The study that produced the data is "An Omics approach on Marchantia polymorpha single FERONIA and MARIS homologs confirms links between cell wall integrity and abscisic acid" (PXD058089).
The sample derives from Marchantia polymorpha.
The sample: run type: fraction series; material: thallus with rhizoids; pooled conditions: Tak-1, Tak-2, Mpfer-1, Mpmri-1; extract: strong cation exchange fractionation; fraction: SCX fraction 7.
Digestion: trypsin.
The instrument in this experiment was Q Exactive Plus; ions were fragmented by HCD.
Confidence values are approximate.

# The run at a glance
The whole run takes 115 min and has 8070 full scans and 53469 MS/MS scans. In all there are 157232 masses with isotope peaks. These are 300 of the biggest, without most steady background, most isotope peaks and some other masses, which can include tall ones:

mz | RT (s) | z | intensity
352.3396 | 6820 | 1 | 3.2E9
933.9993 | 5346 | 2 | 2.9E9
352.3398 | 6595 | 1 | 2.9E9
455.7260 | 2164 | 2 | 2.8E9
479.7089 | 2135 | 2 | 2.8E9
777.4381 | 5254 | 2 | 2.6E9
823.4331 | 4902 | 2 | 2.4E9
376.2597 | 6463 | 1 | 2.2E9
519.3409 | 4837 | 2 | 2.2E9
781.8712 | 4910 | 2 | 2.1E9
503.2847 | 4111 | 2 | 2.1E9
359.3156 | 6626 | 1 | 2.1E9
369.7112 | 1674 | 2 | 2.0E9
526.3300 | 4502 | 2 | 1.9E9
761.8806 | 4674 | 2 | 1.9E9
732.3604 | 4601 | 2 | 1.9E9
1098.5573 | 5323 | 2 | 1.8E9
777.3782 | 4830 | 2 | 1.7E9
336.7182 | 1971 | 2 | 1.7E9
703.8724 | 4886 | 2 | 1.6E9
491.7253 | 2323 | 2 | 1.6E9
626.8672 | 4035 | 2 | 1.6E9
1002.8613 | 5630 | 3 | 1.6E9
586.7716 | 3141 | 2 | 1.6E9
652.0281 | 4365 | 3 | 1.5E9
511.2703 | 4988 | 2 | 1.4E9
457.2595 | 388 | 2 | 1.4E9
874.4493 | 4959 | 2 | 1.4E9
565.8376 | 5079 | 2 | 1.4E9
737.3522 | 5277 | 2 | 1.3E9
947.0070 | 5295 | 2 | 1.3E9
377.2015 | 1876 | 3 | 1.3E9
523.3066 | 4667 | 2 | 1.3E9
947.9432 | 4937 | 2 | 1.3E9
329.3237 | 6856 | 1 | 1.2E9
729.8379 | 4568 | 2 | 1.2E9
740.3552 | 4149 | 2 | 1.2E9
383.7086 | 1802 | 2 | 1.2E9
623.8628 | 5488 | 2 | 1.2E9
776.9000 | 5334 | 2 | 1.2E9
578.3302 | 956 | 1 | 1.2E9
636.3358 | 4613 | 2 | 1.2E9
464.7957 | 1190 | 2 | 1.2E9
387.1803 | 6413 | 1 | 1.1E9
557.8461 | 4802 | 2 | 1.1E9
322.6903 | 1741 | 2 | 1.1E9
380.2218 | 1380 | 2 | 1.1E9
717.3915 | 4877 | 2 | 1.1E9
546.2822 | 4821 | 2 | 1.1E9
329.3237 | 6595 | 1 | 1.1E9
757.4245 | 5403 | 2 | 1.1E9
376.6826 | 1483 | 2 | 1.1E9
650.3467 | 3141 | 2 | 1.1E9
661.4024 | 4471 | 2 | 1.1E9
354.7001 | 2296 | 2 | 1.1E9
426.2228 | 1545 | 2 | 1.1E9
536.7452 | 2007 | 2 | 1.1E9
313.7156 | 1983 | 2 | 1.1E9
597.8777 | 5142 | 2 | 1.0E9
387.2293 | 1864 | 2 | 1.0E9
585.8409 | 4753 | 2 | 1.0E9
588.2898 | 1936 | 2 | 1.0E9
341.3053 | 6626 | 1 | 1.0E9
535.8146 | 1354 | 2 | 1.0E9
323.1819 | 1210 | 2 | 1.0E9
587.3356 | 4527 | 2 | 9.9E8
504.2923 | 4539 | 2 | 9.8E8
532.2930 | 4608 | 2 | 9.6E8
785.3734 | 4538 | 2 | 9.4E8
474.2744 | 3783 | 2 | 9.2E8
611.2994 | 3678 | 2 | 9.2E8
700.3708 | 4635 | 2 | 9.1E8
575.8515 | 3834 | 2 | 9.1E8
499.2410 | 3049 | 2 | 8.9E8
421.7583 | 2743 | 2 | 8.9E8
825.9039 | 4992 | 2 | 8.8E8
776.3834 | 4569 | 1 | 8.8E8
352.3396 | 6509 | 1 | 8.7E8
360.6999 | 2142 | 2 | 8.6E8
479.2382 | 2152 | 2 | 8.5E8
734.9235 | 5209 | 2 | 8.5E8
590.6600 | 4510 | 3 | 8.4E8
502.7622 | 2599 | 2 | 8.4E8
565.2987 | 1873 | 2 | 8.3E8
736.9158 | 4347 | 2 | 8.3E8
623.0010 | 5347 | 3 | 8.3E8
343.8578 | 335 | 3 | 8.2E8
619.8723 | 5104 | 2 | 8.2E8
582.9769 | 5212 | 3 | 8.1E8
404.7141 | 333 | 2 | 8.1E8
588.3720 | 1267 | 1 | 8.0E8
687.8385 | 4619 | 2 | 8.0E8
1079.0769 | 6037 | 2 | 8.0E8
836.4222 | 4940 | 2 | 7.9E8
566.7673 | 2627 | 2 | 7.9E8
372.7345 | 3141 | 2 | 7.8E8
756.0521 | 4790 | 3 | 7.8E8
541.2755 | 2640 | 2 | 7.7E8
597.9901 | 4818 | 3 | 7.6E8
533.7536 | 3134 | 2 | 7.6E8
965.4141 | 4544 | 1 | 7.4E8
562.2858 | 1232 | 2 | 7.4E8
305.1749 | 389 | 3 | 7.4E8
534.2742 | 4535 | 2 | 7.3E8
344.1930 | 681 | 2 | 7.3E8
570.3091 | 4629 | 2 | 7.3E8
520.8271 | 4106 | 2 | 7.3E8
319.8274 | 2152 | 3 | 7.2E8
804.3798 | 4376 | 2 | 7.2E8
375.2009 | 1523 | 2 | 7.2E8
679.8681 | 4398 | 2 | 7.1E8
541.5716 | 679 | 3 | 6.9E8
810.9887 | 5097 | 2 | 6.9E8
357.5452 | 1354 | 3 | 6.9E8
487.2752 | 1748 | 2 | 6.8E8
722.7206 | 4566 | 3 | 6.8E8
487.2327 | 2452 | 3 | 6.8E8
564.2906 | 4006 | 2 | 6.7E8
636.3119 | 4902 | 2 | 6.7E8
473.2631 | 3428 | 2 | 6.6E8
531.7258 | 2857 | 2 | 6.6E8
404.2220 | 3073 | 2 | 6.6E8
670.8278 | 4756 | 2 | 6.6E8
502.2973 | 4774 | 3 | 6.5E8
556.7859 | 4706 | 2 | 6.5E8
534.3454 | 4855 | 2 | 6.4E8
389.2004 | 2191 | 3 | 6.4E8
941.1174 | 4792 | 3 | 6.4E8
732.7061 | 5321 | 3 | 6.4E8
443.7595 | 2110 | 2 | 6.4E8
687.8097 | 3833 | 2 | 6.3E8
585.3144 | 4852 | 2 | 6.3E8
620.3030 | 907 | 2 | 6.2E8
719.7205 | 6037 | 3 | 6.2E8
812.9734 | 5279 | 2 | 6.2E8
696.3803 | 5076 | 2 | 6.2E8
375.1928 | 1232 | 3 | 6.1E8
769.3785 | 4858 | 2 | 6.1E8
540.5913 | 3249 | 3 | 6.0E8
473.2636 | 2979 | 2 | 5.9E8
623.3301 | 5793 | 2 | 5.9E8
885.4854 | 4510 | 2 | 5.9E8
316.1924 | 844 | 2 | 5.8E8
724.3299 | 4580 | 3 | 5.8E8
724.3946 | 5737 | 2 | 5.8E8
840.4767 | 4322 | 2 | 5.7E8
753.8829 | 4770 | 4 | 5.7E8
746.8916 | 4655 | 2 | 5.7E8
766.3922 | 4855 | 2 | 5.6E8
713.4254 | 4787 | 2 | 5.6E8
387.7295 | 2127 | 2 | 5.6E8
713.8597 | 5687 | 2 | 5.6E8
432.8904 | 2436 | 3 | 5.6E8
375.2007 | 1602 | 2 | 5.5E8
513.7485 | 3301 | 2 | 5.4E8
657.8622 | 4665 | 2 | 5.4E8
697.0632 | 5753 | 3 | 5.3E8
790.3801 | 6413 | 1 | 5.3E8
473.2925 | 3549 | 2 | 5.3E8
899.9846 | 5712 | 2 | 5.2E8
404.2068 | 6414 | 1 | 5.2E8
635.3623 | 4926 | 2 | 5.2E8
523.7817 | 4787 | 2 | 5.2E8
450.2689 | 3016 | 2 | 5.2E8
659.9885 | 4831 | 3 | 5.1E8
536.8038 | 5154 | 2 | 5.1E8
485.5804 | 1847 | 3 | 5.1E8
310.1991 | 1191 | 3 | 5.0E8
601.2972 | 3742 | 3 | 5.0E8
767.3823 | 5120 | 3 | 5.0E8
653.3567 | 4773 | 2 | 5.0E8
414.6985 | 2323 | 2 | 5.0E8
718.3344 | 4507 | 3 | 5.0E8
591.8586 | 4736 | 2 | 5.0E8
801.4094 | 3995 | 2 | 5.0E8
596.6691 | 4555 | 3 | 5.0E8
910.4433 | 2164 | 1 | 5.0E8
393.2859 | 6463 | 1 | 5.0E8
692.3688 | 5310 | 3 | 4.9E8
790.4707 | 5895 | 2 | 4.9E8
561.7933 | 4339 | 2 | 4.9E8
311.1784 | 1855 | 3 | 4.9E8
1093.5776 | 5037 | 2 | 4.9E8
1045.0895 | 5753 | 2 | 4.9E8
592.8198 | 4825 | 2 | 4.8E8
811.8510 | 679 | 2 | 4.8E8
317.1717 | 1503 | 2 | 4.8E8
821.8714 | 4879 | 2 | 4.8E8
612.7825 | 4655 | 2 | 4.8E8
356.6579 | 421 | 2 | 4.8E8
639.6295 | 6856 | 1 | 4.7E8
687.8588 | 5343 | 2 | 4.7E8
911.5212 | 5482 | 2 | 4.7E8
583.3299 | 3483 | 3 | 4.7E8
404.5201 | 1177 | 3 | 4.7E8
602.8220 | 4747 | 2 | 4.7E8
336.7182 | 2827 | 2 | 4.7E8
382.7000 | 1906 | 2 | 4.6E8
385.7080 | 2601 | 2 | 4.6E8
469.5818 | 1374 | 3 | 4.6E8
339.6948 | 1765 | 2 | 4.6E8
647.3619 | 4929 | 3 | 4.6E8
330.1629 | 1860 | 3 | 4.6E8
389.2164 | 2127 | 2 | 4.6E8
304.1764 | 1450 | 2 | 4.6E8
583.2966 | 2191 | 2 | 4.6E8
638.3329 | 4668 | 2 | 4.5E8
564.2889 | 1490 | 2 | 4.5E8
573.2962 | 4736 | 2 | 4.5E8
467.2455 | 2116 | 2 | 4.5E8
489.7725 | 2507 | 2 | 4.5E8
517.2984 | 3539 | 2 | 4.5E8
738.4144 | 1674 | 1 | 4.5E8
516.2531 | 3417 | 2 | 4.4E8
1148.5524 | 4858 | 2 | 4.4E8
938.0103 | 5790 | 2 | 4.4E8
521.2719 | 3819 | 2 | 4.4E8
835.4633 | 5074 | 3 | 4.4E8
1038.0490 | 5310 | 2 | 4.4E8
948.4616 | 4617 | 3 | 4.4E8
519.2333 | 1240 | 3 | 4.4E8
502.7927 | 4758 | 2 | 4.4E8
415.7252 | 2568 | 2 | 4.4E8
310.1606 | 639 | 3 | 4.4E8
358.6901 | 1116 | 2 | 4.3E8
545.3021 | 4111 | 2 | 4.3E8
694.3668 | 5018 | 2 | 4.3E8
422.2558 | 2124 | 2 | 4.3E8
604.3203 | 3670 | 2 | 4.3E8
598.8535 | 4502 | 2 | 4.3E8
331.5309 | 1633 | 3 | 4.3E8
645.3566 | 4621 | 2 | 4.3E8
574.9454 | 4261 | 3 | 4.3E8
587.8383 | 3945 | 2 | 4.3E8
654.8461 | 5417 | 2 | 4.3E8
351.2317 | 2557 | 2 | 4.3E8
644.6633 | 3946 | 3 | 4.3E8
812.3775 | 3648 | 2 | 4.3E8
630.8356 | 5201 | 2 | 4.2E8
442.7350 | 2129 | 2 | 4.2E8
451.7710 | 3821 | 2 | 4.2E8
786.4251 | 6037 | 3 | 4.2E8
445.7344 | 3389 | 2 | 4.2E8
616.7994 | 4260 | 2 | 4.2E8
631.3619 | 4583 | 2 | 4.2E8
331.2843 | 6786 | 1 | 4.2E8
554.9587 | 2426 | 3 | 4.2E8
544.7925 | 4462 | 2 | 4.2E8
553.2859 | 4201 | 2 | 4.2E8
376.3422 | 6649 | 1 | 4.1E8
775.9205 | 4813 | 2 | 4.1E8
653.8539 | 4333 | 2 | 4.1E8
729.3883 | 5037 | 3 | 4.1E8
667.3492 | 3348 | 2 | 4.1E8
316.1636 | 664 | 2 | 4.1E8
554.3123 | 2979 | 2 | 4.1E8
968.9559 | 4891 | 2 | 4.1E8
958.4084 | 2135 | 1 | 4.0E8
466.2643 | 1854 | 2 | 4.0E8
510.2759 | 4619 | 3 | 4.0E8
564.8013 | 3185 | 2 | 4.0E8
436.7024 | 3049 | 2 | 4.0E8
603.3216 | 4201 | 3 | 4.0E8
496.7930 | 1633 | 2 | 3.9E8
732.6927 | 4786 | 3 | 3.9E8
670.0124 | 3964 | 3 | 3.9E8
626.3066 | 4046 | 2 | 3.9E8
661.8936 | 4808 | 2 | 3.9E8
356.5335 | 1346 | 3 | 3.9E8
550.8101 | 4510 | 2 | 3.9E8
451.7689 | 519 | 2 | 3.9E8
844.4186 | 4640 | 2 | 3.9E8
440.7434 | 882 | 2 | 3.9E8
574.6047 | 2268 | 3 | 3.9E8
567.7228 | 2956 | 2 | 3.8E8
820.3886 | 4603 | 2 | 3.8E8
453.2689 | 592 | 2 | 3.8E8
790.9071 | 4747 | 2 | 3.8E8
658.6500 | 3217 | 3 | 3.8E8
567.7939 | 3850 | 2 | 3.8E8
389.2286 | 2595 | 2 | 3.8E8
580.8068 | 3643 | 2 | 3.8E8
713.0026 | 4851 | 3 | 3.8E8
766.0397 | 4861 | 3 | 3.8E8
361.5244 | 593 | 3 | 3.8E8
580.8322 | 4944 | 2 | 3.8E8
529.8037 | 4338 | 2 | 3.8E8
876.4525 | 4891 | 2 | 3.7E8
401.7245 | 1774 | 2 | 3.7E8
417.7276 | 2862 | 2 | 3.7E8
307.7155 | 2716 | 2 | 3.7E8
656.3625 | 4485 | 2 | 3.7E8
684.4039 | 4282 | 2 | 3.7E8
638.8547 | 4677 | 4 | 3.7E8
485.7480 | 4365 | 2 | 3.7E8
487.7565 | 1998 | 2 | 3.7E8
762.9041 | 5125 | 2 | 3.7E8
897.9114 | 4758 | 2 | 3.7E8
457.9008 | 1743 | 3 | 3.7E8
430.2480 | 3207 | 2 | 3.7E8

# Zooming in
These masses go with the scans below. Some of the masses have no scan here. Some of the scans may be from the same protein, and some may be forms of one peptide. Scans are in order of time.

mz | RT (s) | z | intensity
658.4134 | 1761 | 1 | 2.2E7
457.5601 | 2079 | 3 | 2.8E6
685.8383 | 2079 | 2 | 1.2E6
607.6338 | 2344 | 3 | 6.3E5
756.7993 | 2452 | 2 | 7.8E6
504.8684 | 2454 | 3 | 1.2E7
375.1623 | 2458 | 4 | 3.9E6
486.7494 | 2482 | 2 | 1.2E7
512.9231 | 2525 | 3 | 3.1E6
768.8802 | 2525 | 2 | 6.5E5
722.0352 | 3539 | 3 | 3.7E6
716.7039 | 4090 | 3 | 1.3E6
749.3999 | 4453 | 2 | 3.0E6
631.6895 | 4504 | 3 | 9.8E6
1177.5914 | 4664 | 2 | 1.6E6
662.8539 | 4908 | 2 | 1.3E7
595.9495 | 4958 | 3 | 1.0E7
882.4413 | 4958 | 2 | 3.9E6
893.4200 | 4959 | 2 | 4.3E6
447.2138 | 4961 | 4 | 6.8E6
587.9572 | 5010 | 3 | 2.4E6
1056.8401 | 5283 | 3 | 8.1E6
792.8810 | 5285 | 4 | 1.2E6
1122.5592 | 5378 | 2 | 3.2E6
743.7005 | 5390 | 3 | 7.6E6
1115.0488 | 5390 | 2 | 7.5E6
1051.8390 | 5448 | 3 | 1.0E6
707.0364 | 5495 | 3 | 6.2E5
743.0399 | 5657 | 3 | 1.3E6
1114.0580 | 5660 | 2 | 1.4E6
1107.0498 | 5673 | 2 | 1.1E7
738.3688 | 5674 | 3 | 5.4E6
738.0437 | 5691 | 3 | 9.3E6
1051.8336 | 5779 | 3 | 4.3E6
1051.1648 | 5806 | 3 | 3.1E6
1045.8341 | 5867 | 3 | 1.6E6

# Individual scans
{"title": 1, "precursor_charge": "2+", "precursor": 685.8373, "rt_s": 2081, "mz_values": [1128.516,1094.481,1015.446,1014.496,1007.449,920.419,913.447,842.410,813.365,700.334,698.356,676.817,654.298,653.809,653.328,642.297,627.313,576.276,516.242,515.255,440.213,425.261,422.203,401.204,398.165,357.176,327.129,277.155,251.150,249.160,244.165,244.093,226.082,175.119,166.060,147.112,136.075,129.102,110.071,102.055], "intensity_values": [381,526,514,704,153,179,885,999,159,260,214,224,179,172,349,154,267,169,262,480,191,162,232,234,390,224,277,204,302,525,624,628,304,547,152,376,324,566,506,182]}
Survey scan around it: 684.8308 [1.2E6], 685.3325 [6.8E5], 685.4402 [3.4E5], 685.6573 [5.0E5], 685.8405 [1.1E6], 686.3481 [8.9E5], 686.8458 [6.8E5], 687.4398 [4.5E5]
Ranking:
#1 ENLTAGSASDLHR (99%)
Matched peaks: y1 at 175.119; y3 at 425.261; y6 at 698.356; y8 at 842.410; y9 at 913.447; y10 at 1014.496; b2 at 244.093; b3 at 357.176; b2-H2O at 226.082; b4-H2O at 440.213; b9-H2O at 813.365; a1 at 102.055; internal LH at 251.150; immonium H at 110.071

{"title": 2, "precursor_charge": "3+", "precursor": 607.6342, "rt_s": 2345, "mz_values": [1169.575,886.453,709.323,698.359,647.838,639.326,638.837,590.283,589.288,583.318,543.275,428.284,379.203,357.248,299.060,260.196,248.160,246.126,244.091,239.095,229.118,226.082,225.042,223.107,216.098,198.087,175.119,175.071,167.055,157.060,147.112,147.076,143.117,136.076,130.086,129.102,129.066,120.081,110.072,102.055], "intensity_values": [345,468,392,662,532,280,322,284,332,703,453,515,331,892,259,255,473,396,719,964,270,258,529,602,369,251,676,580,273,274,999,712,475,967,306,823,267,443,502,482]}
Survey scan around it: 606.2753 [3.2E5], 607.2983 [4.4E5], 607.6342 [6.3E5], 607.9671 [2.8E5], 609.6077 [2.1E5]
Ranking:
#1 SSSYTEGTTNGHAVAPLK isolated at M+1 (90%)
Matched peaks: y1 at 147.112; y2 at 260.196; y3 at 357.248; y4 at 428.284; y12++ at 583.318; y13++ at 647.838; y14++ at 698.359; b2 at 175.071; y1-H2O at 129.102; y1-NH3 at 130.086; y13-H2O++ at 638.837; y13-NH3++ at 639.326; b2-H2O at 157.060; b3-H2O at 244.091; a2 at 147.076; internal TN-H2O at 198.087; internal TN at 216.098; immonium E at 102.055; immonium H at 110.072; immonium Y at 136.076

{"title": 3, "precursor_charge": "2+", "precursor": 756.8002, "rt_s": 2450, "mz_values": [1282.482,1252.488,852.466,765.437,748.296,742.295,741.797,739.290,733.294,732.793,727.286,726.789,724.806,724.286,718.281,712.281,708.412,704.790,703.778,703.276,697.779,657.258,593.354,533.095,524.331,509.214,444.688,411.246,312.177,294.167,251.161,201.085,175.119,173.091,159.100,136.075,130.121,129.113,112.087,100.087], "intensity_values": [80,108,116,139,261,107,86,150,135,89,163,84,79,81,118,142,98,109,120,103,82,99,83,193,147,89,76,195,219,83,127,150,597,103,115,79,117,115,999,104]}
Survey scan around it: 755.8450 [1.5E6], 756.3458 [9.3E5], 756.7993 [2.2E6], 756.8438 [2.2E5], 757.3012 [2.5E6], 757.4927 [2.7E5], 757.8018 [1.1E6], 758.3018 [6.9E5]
Ranking:
#1 AEYDESGPSIVHR with an iron(III) ion in place of three protons (+52.911 Da) (unlocalised) (90%)
Matched peaks: y1 at 175.119; y2 at 312.177; y3 at 411.246; y4 at 524.331; y6 at 708.412; y7 at 765.437; y8 at 852.466; b2 at 201.085; y2-H2O at 294.167; y5-H2O at 593.354; y12-H2O++ at 712.281; a2 at 173.091; immonium R-NH3 at 112.087; immonium R at 129.113; immonium Y at 136.075

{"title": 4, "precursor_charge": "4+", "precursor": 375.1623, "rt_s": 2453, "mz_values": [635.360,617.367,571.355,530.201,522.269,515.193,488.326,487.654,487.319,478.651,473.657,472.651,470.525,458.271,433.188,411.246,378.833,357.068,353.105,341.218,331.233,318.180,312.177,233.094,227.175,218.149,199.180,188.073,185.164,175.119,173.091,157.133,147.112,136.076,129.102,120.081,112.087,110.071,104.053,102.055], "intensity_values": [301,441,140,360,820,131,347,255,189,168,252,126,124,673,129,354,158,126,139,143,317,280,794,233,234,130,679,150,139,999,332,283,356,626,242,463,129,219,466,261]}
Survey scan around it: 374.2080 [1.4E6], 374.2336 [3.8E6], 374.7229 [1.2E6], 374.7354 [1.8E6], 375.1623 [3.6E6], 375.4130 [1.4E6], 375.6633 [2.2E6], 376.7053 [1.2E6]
Ranking:
#1 AEYDESGPSIVHR plus a calcium ion in place of two protons (+37.947 Da), site not determined (40%)
Matched peaks: y1 at 175.119; y2 at 312.177; y3 at 411.246; y10+++ at 378.833; y11+++ at 433.188; a2 at 173.091; immonium E at 102.055; immonium H at 110.071; immonium R-NH3 at 112.087; immonium Y at 136.076

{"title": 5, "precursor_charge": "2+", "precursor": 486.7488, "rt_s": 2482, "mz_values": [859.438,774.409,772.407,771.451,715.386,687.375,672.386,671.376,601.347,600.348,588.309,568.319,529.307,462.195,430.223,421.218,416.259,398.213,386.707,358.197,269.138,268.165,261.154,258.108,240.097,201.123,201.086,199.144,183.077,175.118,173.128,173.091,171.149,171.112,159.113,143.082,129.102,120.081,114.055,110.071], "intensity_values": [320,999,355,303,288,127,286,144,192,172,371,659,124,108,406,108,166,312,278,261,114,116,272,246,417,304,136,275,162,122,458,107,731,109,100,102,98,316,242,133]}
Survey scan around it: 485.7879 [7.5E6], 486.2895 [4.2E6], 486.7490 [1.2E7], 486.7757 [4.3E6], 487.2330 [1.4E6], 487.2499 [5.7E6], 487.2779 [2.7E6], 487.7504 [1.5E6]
Ranking:
#1 (+42.01)-ASGFGIHGGK (99%)
Matched peaks: y3 at 261.154; y4 at 398.213; y6 at 568.319; y7 at 715.386; y7++ at 358.197; y8 at 772.407; y8++ at 386.707; y9 at 859.438; y9++ at 430.223; b1 at 114.055; b2 at 201.086; b3 at 258.108; b5 at 462.195; y1-H2O at 129.102; y9-H2O++ at 421.218; b2-H2O at 183.077; b3-H2O at 240.097; a2 at 173.091; internal GI at 171.112; immonium H at 110.071; immonium F at 120.081
Likely interfering peptide: VVSVGDGIAR, 2+, precursor 486.78. Ions: y1 at 175.118; b2 at 199.144; y4 at 416.259; y6 at 588.309; y7 at 687.375; y8 at 774.409

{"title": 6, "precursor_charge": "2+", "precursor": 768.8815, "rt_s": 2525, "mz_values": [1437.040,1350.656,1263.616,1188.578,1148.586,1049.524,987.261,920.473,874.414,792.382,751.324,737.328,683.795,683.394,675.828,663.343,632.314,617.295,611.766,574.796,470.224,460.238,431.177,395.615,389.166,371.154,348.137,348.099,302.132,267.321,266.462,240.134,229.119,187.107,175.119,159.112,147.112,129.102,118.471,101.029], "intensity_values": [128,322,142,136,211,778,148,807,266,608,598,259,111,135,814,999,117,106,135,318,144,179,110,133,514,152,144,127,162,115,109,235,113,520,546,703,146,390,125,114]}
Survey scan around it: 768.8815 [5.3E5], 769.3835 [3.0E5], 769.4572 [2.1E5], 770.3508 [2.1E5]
Ranking:
#1 SVSDVEKEPYVER (99%)
Matched peaks: y1 at 175.119; y5 at 663.343; y6 at 792.382; y7 at 920.473; y8 at 1049.524; y9 at 1148.586; y9++ at 574.796; y10 at 1263.616; y10++ at 632.314; y11 at 1350.656; y11++ at 675.828; b2 at 187.107; b4 at 389.166; b8 at 874.414; b11++ at 617.295; b4-H2O at 371.154; b5-H2O at 470.224; a2 at 159.112; internal VE at 229.119; internal VSD at 302.132; internal SDVE at 431.177

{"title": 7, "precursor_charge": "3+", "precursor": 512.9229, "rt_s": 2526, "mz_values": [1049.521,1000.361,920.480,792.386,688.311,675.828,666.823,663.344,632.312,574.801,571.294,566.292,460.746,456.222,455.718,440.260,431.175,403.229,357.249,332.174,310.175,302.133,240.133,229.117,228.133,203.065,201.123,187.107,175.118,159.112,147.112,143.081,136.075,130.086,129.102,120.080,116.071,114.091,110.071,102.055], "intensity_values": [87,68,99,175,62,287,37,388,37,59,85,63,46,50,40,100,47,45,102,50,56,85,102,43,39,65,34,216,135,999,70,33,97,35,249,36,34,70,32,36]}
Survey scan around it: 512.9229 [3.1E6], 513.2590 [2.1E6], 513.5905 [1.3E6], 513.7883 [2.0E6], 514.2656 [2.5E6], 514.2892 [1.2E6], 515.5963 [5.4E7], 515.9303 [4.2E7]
Same neutral mass as scan 6, at another charge and at about the same time. The peaks in common include scan 6's y1, y5, y6, y7, y8, y9++, y10++ and y11++.
Ranking:
#1 SVSDVEKEPYVER (99%)
Matched peaks: y1 at 175.118; y3 at 403.229; y4 at 566.292; y5 at 663.344; y5++ at 332.174; y6 at 792.386; y7 at 920.480; y7++ at 460.746; y8 at 1049.521; y9++ at 574.801; y10++ at 632.312; y11++ at 675.828; b2 at 187.107; y11-H2O++ at 666.823; a2 at 159.112; internal VE-CO at 201.123; internal SD at 203.065; internal VE at 229.117; internal VSD at 302.133; internal SDVE at 431.175; immonium E at 102.055; immonium Y at 136.075

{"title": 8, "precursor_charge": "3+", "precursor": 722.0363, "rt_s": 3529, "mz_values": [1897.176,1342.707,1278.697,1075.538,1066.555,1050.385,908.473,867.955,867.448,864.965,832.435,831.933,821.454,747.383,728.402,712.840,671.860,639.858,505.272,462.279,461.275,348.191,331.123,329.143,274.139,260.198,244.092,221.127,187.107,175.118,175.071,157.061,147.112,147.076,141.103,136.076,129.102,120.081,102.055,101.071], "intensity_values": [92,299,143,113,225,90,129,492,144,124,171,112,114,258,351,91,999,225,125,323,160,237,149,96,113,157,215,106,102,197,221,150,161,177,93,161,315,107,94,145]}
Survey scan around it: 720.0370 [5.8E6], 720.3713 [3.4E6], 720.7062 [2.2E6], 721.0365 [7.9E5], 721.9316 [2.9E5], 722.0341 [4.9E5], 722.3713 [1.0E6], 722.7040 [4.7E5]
Ranking:
#1 SSSSSSSVLPAVEAKPM(+15.99)GTGLR (90%)
Matched peaks: y1 at 175.118; y7 at 747.383; y10 at 1075.538; y13 at 1342.707; y13++ at 671.860; y14++ at 728.402; y16++ at 821.454; y17++ at 864.965; y18++ at 908.473; b2 at 175.071; y13-CH4SO++ at 639.858; b2-H2O at 157.061; b3-H2O at 244.092; b4-H2O at 331.123; a2 at 147.076; internal SV at 187.107; internal SSV at 274.139; immonium E at 102.055

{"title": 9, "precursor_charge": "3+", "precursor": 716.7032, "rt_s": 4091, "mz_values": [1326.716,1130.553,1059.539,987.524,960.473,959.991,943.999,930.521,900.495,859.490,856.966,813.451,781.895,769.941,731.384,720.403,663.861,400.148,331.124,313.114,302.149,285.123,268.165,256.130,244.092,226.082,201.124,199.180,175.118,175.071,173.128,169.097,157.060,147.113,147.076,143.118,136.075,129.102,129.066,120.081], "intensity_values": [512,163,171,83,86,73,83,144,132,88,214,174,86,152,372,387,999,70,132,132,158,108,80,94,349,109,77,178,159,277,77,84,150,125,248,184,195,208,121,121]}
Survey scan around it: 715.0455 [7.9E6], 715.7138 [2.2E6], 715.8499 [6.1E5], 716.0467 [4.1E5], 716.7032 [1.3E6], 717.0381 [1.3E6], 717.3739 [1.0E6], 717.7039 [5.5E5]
Compared with scan 8, this peptide measures about 16.00 Da lighter. Shared peaks include that scan's b2 and y1. Shifted by that mass, divided by the ion's charge: that scan's y7 to 731.384, y13 to 1326.716, y13++ to 663.861, y14++ to 720.403, y16++ to 813.451.
Ranking:
#1 SSSSSSSVLPAVEAKPMGTGLR (99%)
Matched peaks: y1 at 175.118; y7 at 731.384; y8 at 859.490; y9 at 930.521; y13 at 1326.716; y13++ at 663.861; y14++ at 720.403; y15++ at 769.941; y16++ at 813.451; y17++ at 856.966; y18++ at 900.495; y19++ at 943.999; y20++ at 987.524; b2 at 175.071; b2-H2O at 157.060; b3-H2O at 244.092; b4-H2O at 331.124; a2 at 147.076; internal PA at 169.097; internal PAV at 268.165

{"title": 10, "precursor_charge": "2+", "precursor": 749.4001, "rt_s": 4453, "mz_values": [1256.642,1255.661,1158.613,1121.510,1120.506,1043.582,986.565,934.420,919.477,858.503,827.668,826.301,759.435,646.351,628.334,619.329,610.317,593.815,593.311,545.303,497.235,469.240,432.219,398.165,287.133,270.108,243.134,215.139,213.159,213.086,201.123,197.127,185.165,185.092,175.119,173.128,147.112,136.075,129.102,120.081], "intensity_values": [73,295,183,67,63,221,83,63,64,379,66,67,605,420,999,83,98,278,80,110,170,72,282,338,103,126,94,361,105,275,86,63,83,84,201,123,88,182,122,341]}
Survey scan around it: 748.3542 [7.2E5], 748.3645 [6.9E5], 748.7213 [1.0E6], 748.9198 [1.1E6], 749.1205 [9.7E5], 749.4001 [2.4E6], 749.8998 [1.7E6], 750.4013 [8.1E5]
Ranking:
#1 ELPDGQVITIGAER (99%)
Matched peaks: y1 at 175.119; y4 at 432.219; y5 at 545.303; y6 at 646.351; y7 at 759.435; y8 at 858.503; y9 at 986.565; y10 at 1043.582; y11 at 1158.613; y12 at 1255.661; y12++ at 628.334; b2 at 243.134; y2-NH3 at 287.133; y12-H2O++ at 619.329; a2 at 215.139; internal PD-CO at 185.092; internal VI-CO at 185.165; internal PD at 213.086; internal VI at 213.159; internal PDG at 270.108; internal PDGQ at 398.165; internal PDGQV at 497.235; internal PDGQVI at 610.317

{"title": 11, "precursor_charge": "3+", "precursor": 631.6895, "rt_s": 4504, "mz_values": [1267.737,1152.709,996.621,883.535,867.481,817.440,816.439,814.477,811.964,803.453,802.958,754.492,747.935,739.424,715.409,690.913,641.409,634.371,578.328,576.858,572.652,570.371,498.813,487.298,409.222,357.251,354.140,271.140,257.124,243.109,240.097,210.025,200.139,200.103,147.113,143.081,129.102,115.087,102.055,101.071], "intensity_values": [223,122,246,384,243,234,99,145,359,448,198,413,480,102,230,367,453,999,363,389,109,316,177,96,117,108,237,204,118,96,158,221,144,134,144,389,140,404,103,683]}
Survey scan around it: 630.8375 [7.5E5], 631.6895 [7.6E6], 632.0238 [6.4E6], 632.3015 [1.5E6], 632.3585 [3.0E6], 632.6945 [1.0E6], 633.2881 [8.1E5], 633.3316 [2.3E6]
Ranking:
#1 AAQQNLN(+0.98)GVLELAGRPIK (99%)
Matched peaks: y1 at 147.113; y3 at 357.251; y5 at 570.371; y6 at 641.409; y7 at 754.492; y8 at 883.535; y9 at 996.621; y9++ at 498.813; y11 at 1152.709; y11++ at 576.858; y12 at 1267.737; y12++ at 634.371; y13++ at 690.913; y14++ at 747.935; y15++ at 811.964; b2 at 143.081; b3 at 271.140; b16++ at 817.440; y1-H2O at 129.102; y14-NH3++ at 739.424; y15-H2O++ at 802.958; y15-NH3++ at 803.453; y16-NH3++ at 867.481; a2 at 115.087; internal AQ at 200.103; internal QN at 243.109; internal QQ at 257.124; immonium Q at 101.071; immonium E at 102.055

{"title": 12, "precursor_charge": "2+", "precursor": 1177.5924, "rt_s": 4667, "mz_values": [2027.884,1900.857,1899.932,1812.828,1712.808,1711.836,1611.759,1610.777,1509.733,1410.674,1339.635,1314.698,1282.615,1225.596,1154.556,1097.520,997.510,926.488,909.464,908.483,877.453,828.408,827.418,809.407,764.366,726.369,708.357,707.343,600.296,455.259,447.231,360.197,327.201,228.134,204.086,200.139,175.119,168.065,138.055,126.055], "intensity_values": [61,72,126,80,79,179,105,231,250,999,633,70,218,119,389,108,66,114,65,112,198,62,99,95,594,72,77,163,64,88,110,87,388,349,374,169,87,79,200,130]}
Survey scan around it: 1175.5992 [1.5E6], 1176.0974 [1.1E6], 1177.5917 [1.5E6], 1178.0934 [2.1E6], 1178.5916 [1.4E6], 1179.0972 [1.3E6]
Ranking:
#1 NLVQSTTTVAGGAGGYIGPYSGGAR (99%)
Matched peaks: y1 at 175.119; y4 at 360.197; y5 at 447.231; y7 at 707.343; y8 at 764.366; y9 at 877.453; y11 at 1097.520; y12 at 1154.556; y13 at 1225.596; y14 at 1282.615; y15 at 1339.635; y16 at 1410.674; y17 at 1509.733; y18 at 1610.777; y19 at 1711.836; y21 at 1899.932; b2 at 228.134; b3 at 327.201; b4 at 455.259; b7-H2O at 726.369; b8-H2O at 827.418; b8-NH3 at 828.408; b9-H2O at 926.488; a2 at 200.139

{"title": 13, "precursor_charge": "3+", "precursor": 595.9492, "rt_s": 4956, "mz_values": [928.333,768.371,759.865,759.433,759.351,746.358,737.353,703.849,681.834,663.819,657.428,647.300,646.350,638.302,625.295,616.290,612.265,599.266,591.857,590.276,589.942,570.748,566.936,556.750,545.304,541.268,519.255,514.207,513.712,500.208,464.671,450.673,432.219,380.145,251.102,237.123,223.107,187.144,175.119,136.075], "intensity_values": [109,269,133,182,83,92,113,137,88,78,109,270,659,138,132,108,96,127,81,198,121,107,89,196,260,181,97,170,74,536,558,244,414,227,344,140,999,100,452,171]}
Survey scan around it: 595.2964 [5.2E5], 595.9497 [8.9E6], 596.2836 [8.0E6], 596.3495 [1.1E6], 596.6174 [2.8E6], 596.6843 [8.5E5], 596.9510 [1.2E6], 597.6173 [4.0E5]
Compared with scan 10, the neutral mass is about 288.04 Da heavier. The peaks in common include scan 10's y1, y4, y5, y6 and y7.
Ranking:
#1 SYELPDGQVITIGAER + a calcium ion in place of two protons (+37.947 Da) (site open) (90%)
Matched peaks: y1 at 175.119; y4 at 432.219; y5 at 545.304; y6 at 646.350; y7 at 759.433; y13++ at 703.849; y14++ at 768.371; y15+++ at 566.936; b2 at 251.102; b3 at 380.145; b5 at 590.276; b8 at 928.333; y12-H2O++ at 638.302; a2 at 223.107; prec-H2O+++ at 589.942; immonium Y at 136.075

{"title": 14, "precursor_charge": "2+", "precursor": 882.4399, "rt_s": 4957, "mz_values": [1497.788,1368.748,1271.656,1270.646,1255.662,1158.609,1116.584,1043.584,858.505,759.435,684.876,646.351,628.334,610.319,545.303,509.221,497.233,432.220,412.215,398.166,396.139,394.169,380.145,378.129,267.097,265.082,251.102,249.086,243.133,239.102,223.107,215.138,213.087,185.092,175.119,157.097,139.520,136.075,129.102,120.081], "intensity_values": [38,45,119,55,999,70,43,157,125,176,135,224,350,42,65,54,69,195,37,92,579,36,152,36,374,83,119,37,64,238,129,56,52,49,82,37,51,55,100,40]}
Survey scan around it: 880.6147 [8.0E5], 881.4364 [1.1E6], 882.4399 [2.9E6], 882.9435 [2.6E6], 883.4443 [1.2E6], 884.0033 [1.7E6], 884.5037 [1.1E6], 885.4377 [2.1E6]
Ranking: unidentified

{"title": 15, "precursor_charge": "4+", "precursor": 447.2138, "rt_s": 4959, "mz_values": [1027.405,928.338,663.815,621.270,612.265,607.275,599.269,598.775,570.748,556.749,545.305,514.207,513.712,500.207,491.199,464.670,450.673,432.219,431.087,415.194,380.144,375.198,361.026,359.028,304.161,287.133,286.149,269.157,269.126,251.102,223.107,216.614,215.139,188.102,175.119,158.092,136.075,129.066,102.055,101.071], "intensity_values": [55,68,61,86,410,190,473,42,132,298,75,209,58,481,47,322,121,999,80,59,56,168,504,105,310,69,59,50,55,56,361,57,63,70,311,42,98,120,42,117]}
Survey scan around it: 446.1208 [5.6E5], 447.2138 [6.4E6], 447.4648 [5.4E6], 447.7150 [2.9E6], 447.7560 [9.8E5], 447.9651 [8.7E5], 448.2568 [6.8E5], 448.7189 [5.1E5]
Same neutral mass as scan 13, at another charge and at about the same time. Shared peaks include that scan's b2, b3, b8, y1, y4 and y5.
Ranking:
#1 SYELPDGQVITIGAER plus a calcium ion in place of two protons (+37.947 Da), site not determined (90%)
Matched peaks: y1 at 175.119; y2 at 304.161; y3 at 375.198; y3++ at 188.102; y4 at 432.219; y4++ at 216.614; y5 at 545.305; b2 at 251.102; b3 at 380.144; b8 at 928.338; b9 at 1027.405; y1-NH3 at 158.092; y2-H2O at 286.149; y2-NH3 at 287.133; y4-NH3 at 415.194; a2 at 223.107; internal GA at 129.066; internal IT at 215.139; immonium Q at 101.071; immonium E at 102.055; immonium Y at 136.075

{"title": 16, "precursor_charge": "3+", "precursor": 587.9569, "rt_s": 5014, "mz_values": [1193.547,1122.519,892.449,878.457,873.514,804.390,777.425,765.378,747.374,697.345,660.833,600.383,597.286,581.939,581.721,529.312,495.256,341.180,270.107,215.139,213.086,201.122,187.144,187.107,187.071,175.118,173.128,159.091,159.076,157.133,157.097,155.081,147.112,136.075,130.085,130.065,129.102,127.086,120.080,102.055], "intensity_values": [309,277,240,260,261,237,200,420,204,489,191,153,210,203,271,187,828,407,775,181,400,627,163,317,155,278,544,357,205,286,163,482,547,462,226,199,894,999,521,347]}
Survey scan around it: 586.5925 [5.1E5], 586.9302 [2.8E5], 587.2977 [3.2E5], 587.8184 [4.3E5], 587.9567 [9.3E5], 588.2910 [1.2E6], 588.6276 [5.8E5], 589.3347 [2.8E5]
Ranking:
#1 GPDVSLADELEEMTKK (99%)
Matched peaks: y1 at 147.112; y6 at 765.378; y7 at 878.457; y9 at 1122.519; y10++ at 597.286; y12++ at 697.345; y14++ at 804.390; b2 at 155.081; b3 at 270.107; y1-H2O at 129.102; y1-NH3 at 130.085; y6-H2O at 747.374; y8-H2O++ at 495.256; a2 at 127.086; internal AD-CO at 159.076; internal SL-CO at 173.128; internal AD at 187.071; internal VS at 187.107; internal SL at 201.122; internal PD at 213.086; immonium E at 102.055

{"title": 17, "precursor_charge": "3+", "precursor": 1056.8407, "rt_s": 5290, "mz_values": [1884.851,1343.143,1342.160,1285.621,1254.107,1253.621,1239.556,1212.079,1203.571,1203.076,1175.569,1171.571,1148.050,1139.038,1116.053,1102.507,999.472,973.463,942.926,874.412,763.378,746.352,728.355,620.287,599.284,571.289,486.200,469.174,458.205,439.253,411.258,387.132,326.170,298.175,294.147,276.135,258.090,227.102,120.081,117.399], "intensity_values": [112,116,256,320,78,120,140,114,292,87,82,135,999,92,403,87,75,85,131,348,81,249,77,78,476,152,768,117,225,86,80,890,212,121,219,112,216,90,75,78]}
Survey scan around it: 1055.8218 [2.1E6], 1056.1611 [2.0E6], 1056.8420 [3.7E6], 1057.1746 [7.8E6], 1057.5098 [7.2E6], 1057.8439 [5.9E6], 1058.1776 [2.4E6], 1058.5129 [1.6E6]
Ranking:
#1 C(+57.02)PEVLFQPSLIGMEASGIHETTYNSIM(+15.99)K (90%)
Matched peaks: y2 at 294.147; y8 at 973.463; y9 at 1102.507; y10 at 1239.556; y10++ at 620.287; y17 at 1884.851; y17++ at 942.926; y18++ at 999.472; y21++ at 1148.050; y22++ at 1212.079; y23++ at 1285.621; y24++ at 1342.160; b2 at 258.090; b3 at 387.132; b4 at 486.200; b5 at 599.284; b6 at 746.352; b7 at 874.412; b10 at 1171.571; y2-H2O at 276.135; y10-CH4SO at 1175.569; y21-CH4SO++ at 1116.053; y21-H2O++ at 1139.038; y22-H2O++ at 1203.076; y22-NH3++ at 1203.571; y23-CH4SO++ at 1253.621; a4 at 458.205; a5 at 571.289; internal PE at 227.102; internal PSL at 298.175; internal PEV at 326.170; internal PSLI at 411.258; internal PEVL at 439.253; immonium F at 120.081

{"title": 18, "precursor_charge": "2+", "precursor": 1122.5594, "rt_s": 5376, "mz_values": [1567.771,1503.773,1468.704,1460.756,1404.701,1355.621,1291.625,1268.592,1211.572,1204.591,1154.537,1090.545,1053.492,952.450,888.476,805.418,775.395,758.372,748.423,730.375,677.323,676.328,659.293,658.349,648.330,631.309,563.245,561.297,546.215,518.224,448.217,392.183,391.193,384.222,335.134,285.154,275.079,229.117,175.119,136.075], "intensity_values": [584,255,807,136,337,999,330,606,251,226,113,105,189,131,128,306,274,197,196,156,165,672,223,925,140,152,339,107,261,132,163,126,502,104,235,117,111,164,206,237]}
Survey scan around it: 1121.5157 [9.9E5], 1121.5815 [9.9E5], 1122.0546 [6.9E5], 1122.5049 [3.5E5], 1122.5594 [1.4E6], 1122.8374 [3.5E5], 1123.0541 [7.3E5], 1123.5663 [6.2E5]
Ranking:
#1 DLYGNIVLSGGTTM(+15.99)FPGISER isolated at M+1 (99%)
Matched peaks: y1 at 175.119; y3 at 391.193; y5 at 561.297; y6 at 658.349; y7 at 805.418; y8 at 952.450; y9 at 1053.492; y10 at 1154.537; y11 at 1211.572; y12 at 1268.592; y13 at 1355.621; y14 at 1468.704; y15 at 1567.771; b2 at 229.117; b3 at 392.183; b5 at 563.245; b6 at 676.328; b7 at 775.395; b8 at 888.476; y10-CH4SO at 1090.545; y12-CH4SO at 1204.591; y13-CH4SO at 1291.625; y14-CH4SO at 1404.701; y15-CH4SO at 1503.773; b5-NH3 at 546.215; b7-NH3 at 758.372; a6 at 648.330; internal GNI at 285.154; internal YGN at 335.134; internal GNIV at 384.222; internal LYGN at 448.217; immonium Y at 136.075

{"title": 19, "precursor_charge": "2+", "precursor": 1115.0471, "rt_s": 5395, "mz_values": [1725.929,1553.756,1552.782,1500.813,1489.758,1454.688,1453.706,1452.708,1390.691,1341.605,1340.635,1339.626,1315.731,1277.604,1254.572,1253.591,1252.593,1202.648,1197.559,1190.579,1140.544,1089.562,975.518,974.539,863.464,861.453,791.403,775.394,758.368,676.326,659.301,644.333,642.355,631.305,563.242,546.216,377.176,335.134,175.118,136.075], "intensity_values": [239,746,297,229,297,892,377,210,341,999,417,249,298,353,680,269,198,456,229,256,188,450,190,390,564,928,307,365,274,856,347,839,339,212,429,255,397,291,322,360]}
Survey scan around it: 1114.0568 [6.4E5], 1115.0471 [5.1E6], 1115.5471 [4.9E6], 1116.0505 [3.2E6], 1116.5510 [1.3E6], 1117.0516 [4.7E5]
Ranking:
#1 DLYGNIVLSGGTTM(+15.99)FPGISDR (99%)
Matched peaks: y1 at 175.118; y3 at 377.176; y6 at 644.333; y7 at 791.403; y11 at 1197.559; y12 at 1254.572; y13 at 1341.605; y14 at 1454.688; y15 at 1553.756; b5 at 563.242; b6 at 676.326; b7 at 775.394; b9 at 975.518; b11 at 1089.562; y12-CH4SO at 1190.579; y13-CH4SO at 1277.604; y14-CH4SO at 1390.691; y15-CH4SO at 1489.758; b5-NH3 at 546.216; b6-NH3 at 659.301; b7-NH3 at 758.368; internal YGN at 335.134; immonium Y at 136.075

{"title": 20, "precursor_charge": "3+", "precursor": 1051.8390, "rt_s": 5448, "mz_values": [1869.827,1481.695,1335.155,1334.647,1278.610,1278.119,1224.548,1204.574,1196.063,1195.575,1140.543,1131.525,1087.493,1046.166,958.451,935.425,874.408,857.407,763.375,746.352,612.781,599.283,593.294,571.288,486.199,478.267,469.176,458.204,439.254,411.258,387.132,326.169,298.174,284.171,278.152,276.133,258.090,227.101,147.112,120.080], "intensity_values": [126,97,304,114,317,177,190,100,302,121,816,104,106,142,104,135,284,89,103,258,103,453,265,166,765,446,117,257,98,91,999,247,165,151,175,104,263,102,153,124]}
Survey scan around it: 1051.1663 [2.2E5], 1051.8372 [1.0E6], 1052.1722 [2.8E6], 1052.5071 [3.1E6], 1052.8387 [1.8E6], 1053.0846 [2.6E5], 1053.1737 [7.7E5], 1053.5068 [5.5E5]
Relative to scan 17, the neutral mass is about 15.01 Da lighter. Shared peaks include that scan's b2, b3, b4, b5, b6 and b7. Shifted by that mass, divided by the ion's charge: scan 17's y8 to 958.451, y9 to 1087.493, y10 to 1224.548, y10++ to 612.781, y17 to 1869.827.
Ranking:
#1 C(+57.02)PEVLFQPSLIGMEASGIHETTYN(+0.98)SIMK (99%)
Matched peaks: y1 at 147.112; y2 at 278.152; y4 at 478.267; y5 at 593.294; y7 at 857.407; y8 at 958.451; y9 at 1087.493; y10 at 1224.548; y10++ at 612.781; y13 at 1481.695; y17 at 1869.827; y17++ at 935.425; y21++ at 1140.543; y22++ at 1204.574; y24++ at 1334.647; b2 at 258.090; b3 at 387.132; b4 at 486.199; b5 at 599.283; b6 at 746.352; b7 at 874.408; y22-H2O++ at 1195.575; y22-NH3++ at 1196.063; a4 at 458.204; a5 at 571.288; internal PE at 227.101; internal FQ at 276.133; internal PSL at 298.174; internal PEV at 326.169; internal PSLI at 411.258; internal PEVL at 439.254; immonium F at 120.080; y24++ 13C at 1335.155

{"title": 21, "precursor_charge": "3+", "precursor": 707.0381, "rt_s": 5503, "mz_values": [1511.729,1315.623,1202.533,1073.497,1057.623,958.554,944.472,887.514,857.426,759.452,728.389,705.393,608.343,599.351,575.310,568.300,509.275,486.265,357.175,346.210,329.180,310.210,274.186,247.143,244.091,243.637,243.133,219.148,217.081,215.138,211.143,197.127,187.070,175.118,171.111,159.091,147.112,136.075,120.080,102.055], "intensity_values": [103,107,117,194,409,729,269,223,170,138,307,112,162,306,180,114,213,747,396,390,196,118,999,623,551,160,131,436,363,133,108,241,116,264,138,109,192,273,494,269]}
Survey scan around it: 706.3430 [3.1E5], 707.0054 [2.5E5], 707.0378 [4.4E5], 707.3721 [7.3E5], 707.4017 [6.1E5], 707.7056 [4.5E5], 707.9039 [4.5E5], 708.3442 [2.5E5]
Ranking:
#1 VFVVYPVIEESEELPDVR (99%)
Matched peaks: y1 at 175.118; y2 at 274.186; y4 at 486.265; y4++ at 243.637; y5 at 599.351; y6 at 728.389; y7 at 857.426; y8 at 944.472; y9 at 1073.497; y10 at 1202.533; y11 at 1315.623; y13 at 1511.729; b2 at 247.143; b3 at 346.210; b5 at 608.343; b6 at 705.393; a2 at 219.148; internal PV at 197.127; internal LP at 211.143; internal IE-CO at 215.138; internal ES at 217.081; internal IE at 243.133; internal PVI at 310.210; internal FVVY at 509.275; immonium E at 102.055; immonium F at 120.080; immonium Y at 136.075
Likely interfering peptide: DAGLVAQEILSGIK, 2+, precursor 707.40. Ions: y1 at 147.112; b2 at 187.070; b3 at 244.091; b4 at 357.175; y7 at 759.452; y8 at 887.514; y9 at 958.554; y10 at 1057.623

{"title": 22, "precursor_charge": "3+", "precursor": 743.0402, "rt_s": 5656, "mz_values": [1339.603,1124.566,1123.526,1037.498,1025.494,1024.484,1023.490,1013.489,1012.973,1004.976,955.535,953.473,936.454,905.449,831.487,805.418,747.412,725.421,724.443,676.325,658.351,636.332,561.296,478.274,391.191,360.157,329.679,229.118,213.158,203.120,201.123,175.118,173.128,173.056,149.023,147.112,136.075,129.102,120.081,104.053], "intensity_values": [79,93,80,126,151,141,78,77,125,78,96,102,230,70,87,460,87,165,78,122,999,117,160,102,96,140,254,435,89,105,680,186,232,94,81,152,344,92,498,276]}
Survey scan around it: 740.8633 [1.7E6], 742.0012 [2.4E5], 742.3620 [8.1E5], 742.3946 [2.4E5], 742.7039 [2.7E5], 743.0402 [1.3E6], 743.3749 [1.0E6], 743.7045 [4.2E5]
Ranking:
#1 DLYGNIVLSGGTTMFPGISER (90%)
Matched peaks: y1 at 175.118; y3 at 391.191; y5 at 561.296; y6 at 658.351; y6++ at 329.679; y7 at 805.418; y8 at 936.454; y9 at 1037.498; b2 at 229.118; b6 at 676.325; a2 at 201.123; internal IV at 213.158; immonium M at 104.053; immonium F at 120.081; immonium Y at 136.075

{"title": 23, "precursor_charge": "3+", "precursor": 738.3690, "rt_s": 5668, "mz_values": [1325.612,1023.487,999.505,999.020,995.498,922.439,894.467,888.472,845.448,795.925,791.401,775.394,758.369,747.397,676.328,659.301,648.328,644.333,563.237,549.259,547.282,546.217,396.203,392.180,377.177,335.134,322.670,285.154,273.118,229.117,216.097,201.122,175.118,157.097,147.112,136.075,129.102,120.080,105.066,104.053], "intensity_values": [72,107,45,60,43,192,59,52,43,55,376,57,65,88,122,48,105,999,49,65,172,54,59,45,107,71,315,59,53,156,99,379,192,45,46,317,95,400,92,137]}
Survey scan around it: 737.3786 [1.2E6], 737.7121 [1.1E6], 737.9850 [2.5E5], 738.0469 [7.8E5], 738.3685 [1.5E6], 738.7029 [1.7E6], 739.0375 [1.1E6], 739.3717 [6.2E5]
Compared with scan 19, the neutral mass is about 15.99 Da lighter. Shared peaks include scan 19's b5, b6, b7, y1, y3, y6 and y7. Moved by the same mass: scan 19's y13 to 1325.612.
Ranking:
#1 DLYGNIVLSGGTTMFPGISDR (99%)
Matched peaks: y1 at 175.118; y3 at 377.177; y5 at 547.282; y6 at 644.333; y6++ at 322.670; y7 at 791.401; y7++ at 396.203; y8 at 922.439; y9 at 1023.487; y13 at 1325.612; b2 at 229.117; b3 at 392.180; b5 at 563.237; b6 at 676.328; b7 at 775.394; b8 at 888.472; y2-NH3 at 273.118; b5-NH3 at 546.217; b6-NH3 at 659.301; b7-NH3 at 758.369; a2 at 201.122; a6 at 648.328; a7 at 747.397; internal GGT at 216.097; internal GNI at 285.154; internal YGN at 335.134; immonium M at 104.053; immonium F at 120.080; immonium Y at 136.075

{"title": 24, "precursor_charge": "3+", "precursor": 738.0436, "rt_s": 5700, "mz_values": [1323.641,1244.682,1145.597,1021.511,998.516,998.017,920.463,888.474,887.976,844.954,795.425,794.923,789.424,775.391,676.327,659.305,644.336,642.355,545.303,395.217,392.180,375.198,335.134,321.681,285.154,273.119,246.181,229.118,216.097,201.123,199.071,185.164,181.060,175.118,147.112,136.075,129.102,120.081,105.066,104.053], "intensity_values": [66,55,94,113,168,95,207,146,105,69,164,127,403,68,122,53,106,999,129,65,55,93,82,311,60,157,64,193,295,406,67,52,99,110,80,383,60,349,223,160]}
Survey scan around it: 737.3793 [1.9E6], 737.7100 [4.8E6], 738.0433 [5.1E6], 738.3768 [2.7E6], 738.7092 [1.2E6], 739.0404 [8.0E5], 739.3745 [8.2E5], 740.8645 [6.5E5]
Ranking:
#1 DLYGNIVLSGGTTMFPGIAER isolated at M+1 (99%)
Matched peaks: y1 at 175.118; y3 at 375.198; y5 at 545.303; y6 at 642.355; y6++ at 321.681; y7 at 789.424; y7++ at 395.217; y8 at 920.463; y9 at 1021.511; y13 at 1323.641; b2 at 229.118; b3 at 392.180; b6 at 676.327; b7 at 775.391; b8 at 888.474; b6-NH3 at 659.305; a2 at 201.123; internal GGT at 216.097; internal GNI at 285.154; internal YGN at 335.134; immonium M at 104.053; immonium F at 120.081; immonium Y at 136.075

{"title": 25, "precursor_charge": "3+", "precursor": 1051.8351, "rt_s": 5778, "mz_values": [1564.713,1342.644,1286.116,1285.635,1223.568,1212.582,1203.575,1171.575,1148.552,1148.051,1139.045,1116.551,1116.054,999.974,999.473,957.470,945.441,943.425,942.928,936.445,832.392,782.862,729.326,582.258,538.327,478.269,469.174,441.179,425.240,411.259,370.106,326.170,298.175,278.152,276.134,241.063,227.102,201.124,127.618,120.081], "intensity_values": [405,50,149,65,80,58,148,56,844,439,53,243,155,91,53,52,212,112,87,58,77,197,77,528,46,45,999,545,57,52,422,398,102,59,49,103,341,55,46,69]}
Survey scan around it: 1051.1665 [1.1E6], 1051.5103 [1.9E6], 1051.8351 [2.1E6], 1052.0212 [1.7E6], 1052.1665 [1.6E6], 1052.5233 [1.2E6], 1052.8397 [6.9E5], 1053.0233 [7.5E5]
Ranking:
#1 C(+57.02)PEVLFQ(+0.98)PSLIGMEASGIHETTYNSIMK (30%)
#2 C(+57.02)PEVLFQPSLIGMEASGIHETTYNSIMK isolated at M+1 (20%)
#3 C(+57.02)PEVLFQPSLIGM(+15.99)EAAGIHETTYNSIMK isolated at M+1 (5%)
Matched peaks (top candidate): y2 at 278.152; y4 at 478.269; y8 at 957.470; y10 at 1223.568; b11 at 1285.635; y15-NH3++ at 832.392; immonium F at 120.081

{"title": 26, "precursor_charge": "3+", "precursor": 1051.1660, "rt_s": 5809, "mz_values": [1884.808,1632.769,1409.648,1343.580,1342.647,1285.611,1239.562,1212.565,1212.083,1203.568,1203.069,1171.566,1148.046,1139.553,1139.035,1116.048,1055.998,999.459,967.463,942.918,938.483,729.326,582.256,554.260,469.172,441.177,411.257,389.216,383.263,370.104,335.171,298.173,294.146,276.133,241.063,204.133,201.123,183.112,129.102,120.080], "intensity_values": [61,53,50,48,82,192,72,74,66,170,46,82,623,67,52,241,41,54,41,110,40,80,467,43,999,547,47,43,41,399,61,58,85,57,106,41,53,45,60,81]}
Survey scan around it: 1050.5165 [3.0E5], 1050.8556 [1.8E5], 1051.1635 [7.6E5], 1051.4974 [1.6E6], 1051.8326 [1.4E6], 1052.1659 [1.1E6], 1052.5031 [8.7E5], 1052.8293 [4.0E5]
Ranking:
#1 C(+39.99)PEVLFQPSLIGMEASGIHETTYNSIM(+15.99)K (40%)
Matched peaks: y2 at 294.146; y10 at 1239.562; y12 at 1409.648; y17++ at 942.918; y18++ at 999.459; y19++ at 1055.998; y21++ at 1148.046; y22++ at 1212.083; y23++ at 1285.611; b2 at 241.063; b3 at 370.104; b4 at 469.172; b5 at 582.256; b6 at 729.326; y1-H2O at 129.102; y15-CH4SO at 1632.769; y18-CH4SO++ at 967.463; y21-CH4SO++ at 1116.048; y21-H2O++ at 1139.035; y22-H2O++ at 1203.069; y22-NH3++ at 1203.568; a4 at 441.177; a5 at 554.260; internal SL-H2O at 183.112; internal SL at 201.123; internal FQ at 276.133; internal PSL at 298.173; internal LFQ at 389.216; internal PSLI at 411.257; immonium F at 120.080

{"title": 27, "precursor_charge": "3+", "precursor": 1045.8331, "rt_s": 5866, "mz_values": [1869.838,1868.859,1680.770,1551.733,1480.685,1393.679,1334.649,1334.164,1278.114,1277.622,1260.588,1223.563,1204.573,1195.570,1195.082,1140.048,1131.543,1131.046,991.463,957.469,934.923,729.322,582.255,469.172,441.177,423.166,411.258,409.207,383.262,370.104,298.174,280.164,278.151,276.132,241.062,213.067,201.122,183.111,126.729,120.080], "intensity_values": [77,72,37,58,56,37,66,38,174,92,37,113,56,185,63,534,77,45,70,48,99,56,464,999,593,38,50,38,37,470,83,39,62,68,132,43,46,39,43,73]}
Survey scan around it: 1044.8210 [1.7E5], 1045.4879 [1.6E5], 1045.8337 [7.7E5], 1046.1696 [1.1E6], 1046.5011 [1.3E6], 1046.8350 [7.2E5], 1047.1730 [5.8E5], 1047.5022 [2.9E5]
Ranking:
#1 C(+39.99)PEVLFQPSLIGMEASGIHETTYNSIMK (75%)
Matched peaks: y2 at 278.151; y8 at 957.469; y10 at 1223.563; y12 at 1393.679; y14 at 1551.733; y15 at 1680.770; y17++ at 934.923; y18++ at 991.463; y21++ at 1140.048; y24++ at 1334.164; b2 at 241.062; b3 at 370.104; b4 at 469.172; b5 at 582.255; b6 at 729.322; y21-H2O++ at 1131.046; y22-H2O++ at 1195.082; y22-NH3++ at 1195.570; a2 at 213.067; a4 at 441.177; internal SL-H2O at 183.111; internal SL at 201.122; internal FQ at 276.132; internal PSL-H2O at 280.164; internal PSL at 298.174; internal PSLI at 411.258; immonium F at 120.080; y21-H2O++ 13C at 1131.543

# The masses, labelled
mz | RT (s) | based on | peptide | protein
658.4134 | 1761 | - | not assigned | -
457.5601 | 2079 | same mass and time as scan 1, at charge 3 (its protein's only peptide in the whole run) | ENLTAGSASDLHR | BTB domain-containing protein (A0A176W0A3) (rests on one peptide)
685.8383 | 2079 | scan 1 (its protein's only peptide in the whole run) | ENLTAGSASDLHR | BTB domain-containing protein (A0A176W0A3) (rests on one peptide)
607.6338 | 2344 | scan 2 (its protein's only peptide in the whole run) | SSSYTEGTTNGHAVAPLK isolated at M+1 | BTB domain-containing protein (A0A176W0A3) (rests on one peptide)
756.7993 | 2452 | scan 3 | AEYDESGPSIVHR + an iron(III) ion in place of three protons (+52.911 Da) (site open) | Actin (A0A176WPP5)
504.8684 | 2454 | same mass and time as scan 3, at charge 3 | AEYDESGPSIVHR with an iron(III) ion in place of three protons (+52.911 Da); the site is not settled | Actin (A0A176WPP5)
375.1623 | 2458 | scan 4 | AEYDESGPSIVHR with a calcium ion in place of two protons (+37.947 Da); the site is not settled (only a guess) | Actin (A0A176WPP5), if the peptide is right
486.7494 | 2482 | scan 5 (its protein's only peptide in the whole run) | (+42.01)-ASGFGIHGGK | NADH dehydrogenase [ubiquinone] iron-sulfur protein 5 (A0A176WFV0) (rests on one peptide)
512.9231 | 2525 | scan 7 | SVSDVEKEPYVER | HMG box domain-containing protein (A0A176W6I5)
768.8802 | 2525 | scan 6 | SVSDVEKEPYVER | HMG box domain-containing protein (A0A176W6I5)
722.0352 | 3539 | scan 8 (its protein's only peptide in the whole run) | SSSSSSSVLPAVEAKPM(+15.99)GTGLR | Nudix hydrolase domain-containing protein (A0A176WKJ2) (rests on one peptide)
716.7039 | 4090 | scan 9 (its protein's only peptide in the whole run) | SSSSSSSVLPAVEAKPMGTGLR | Nudix hydrolase domain-containing protein (A0A176WKJ2) (rests on one peptide)
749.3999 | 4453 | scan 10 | ELPDGQVITIGAER | Actin (A0A176WPP5)
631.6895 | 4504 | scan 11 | AAQQNLN(+0.98)GVLELAGRPIK | RRM domain-containing protein (A0A176WBZ5)
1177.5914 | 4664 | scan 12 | NLVQSTTTVAGGAGGYIGPYSGGAR | RRM domain-containing protein (A0A176WBZ5)
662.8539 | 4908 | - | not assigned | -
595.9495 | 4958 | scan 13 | SYELPDGQVITIGAER, carrying a calcium ion in place of two protons (+37.947 Da) at an undetermined site | Actin (A0A176WPP5)
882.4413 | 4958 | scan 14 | not assigned | -
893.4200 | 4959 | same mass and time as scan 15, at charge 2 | SYELPDGQVITIGAER and a calcium ion in place of two protons (+37.947 Da), position not fixed by the fragments | Actin (A0A176WPP5)
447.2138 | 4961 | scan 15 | SYELPDGQVITIGAER + a calcium ion in place of two protons (+37.947 Da) (site open) | Actin (A0A176WPP5)
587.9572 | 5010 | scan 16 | GPDVSLADELEEMTKK | HMG box domain-containing protein (A0A176W6I5)
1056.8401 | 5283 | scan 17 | C(+57.02)PEVLFQPSLIGMEASGIHETTYNSIM(+15.99)K | Actin (A0A176WPP5)
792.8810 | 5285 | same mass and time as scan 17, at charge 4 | C(+57.02)PEVLFQPSLIGMEASGIHETTYNSIM(+15.99)K | Actin (A0A176WPP5)
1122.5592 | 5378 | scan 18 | DLYGNIVLSGGTTM(+15.99)FPGISER isolated at M+1 | a variant or close relative of Actin (A0A176WPP5)
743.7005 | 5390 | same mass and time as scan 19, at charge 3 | DLYGNIVLSGGTTM(+15.99)FPGISDR | a variant or close relative of Actin (A0A176WPP5)
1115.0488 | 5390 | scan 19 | DLYGNIVLSGGTTM(+15.99)FPGISDR | a variant or close relative of Actin (A0A176WPP5)
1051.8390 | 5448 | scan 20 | C(+57.02)PEVLFQPSLIGMEASGIHETTYN(+0.98)SIMK | Actin (A0A176WPP5)
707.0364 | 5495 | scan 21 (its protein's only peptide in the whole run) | VFVVYPVIEESEELPDVR | DNA helicase (A0AAF6B3J6) (rests on one peptide)
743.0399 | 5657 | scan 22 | DLYGNIVLSGGTTMFPGISER | a variant or close relative of Actin (A0A176WPP5)
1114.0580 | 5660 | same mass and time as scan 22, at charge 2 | DLYGNIVLSGGTTMFPGISER | a variant or close relative of Actin (A0A176WPP5)
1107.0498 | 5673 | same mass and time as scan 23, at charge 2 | DLYGNIVLSGGTTMFPGISDR | a variant or close relative of Actin (A0A176WPP5)
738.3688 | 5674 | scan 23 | DLYGNIVLSGGTTMFPGISDR | a variant or close relative of Actin (A0A176WPP5)
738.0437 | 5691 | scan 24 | DLYGNIVLSGGTTMFPGIAER isolated at M+1 | Actin (A0A176WPP5)
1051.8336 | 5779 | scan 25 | C(+57.02)PEVLFQ(+0.98)PSLIGMEASGIHETTYNSIMK (only a guess) | Actin (A0A176WPP5), if the peptide is right
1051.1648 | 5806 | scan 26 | C(+39.99)PEVLFQPSLIGMEASGIHETTYNSIM(+15.99)K (only a guess) | Actin (A0A176WPP5), if the peptide is right
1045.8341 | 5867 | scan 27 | C(+39.99)PEVLFQPSLIGMEASGIHETTYNSIMK (uncertain) | Actin (A0A176WPP5), if the peptide is right

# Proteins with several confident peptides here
- Scans 1 and 2: 2 peptides of BTB domain-containing protein (AXG93_2820s1000, A0A176W0A3). These scans cover residues 101-113 and 135-152 of its 551 residues.
- Scans 3, 10, 13, 15, 17, 18, 19, 20, 22, 23 and 24: 7 peptides of Actin (AXG93_763s1220, A0A176WPP5) or of its close relatives. Scans 4, 25, 26 and 27 may belong here too.
- Scans 6, 7 and 16: 2 peptides of HMG box domain-containing protein (AXG93_312s1070, A0A176W6I5). These scans cover residues 37-52 and 179-191 of its 459 residues.
- Scans 11 and 12: 2 peptides of RRM domain-containing protein (AXG93_2121s1280, A0A176WBZ5). These scans cover residues 346-370 and 426-443 of its 680 residues.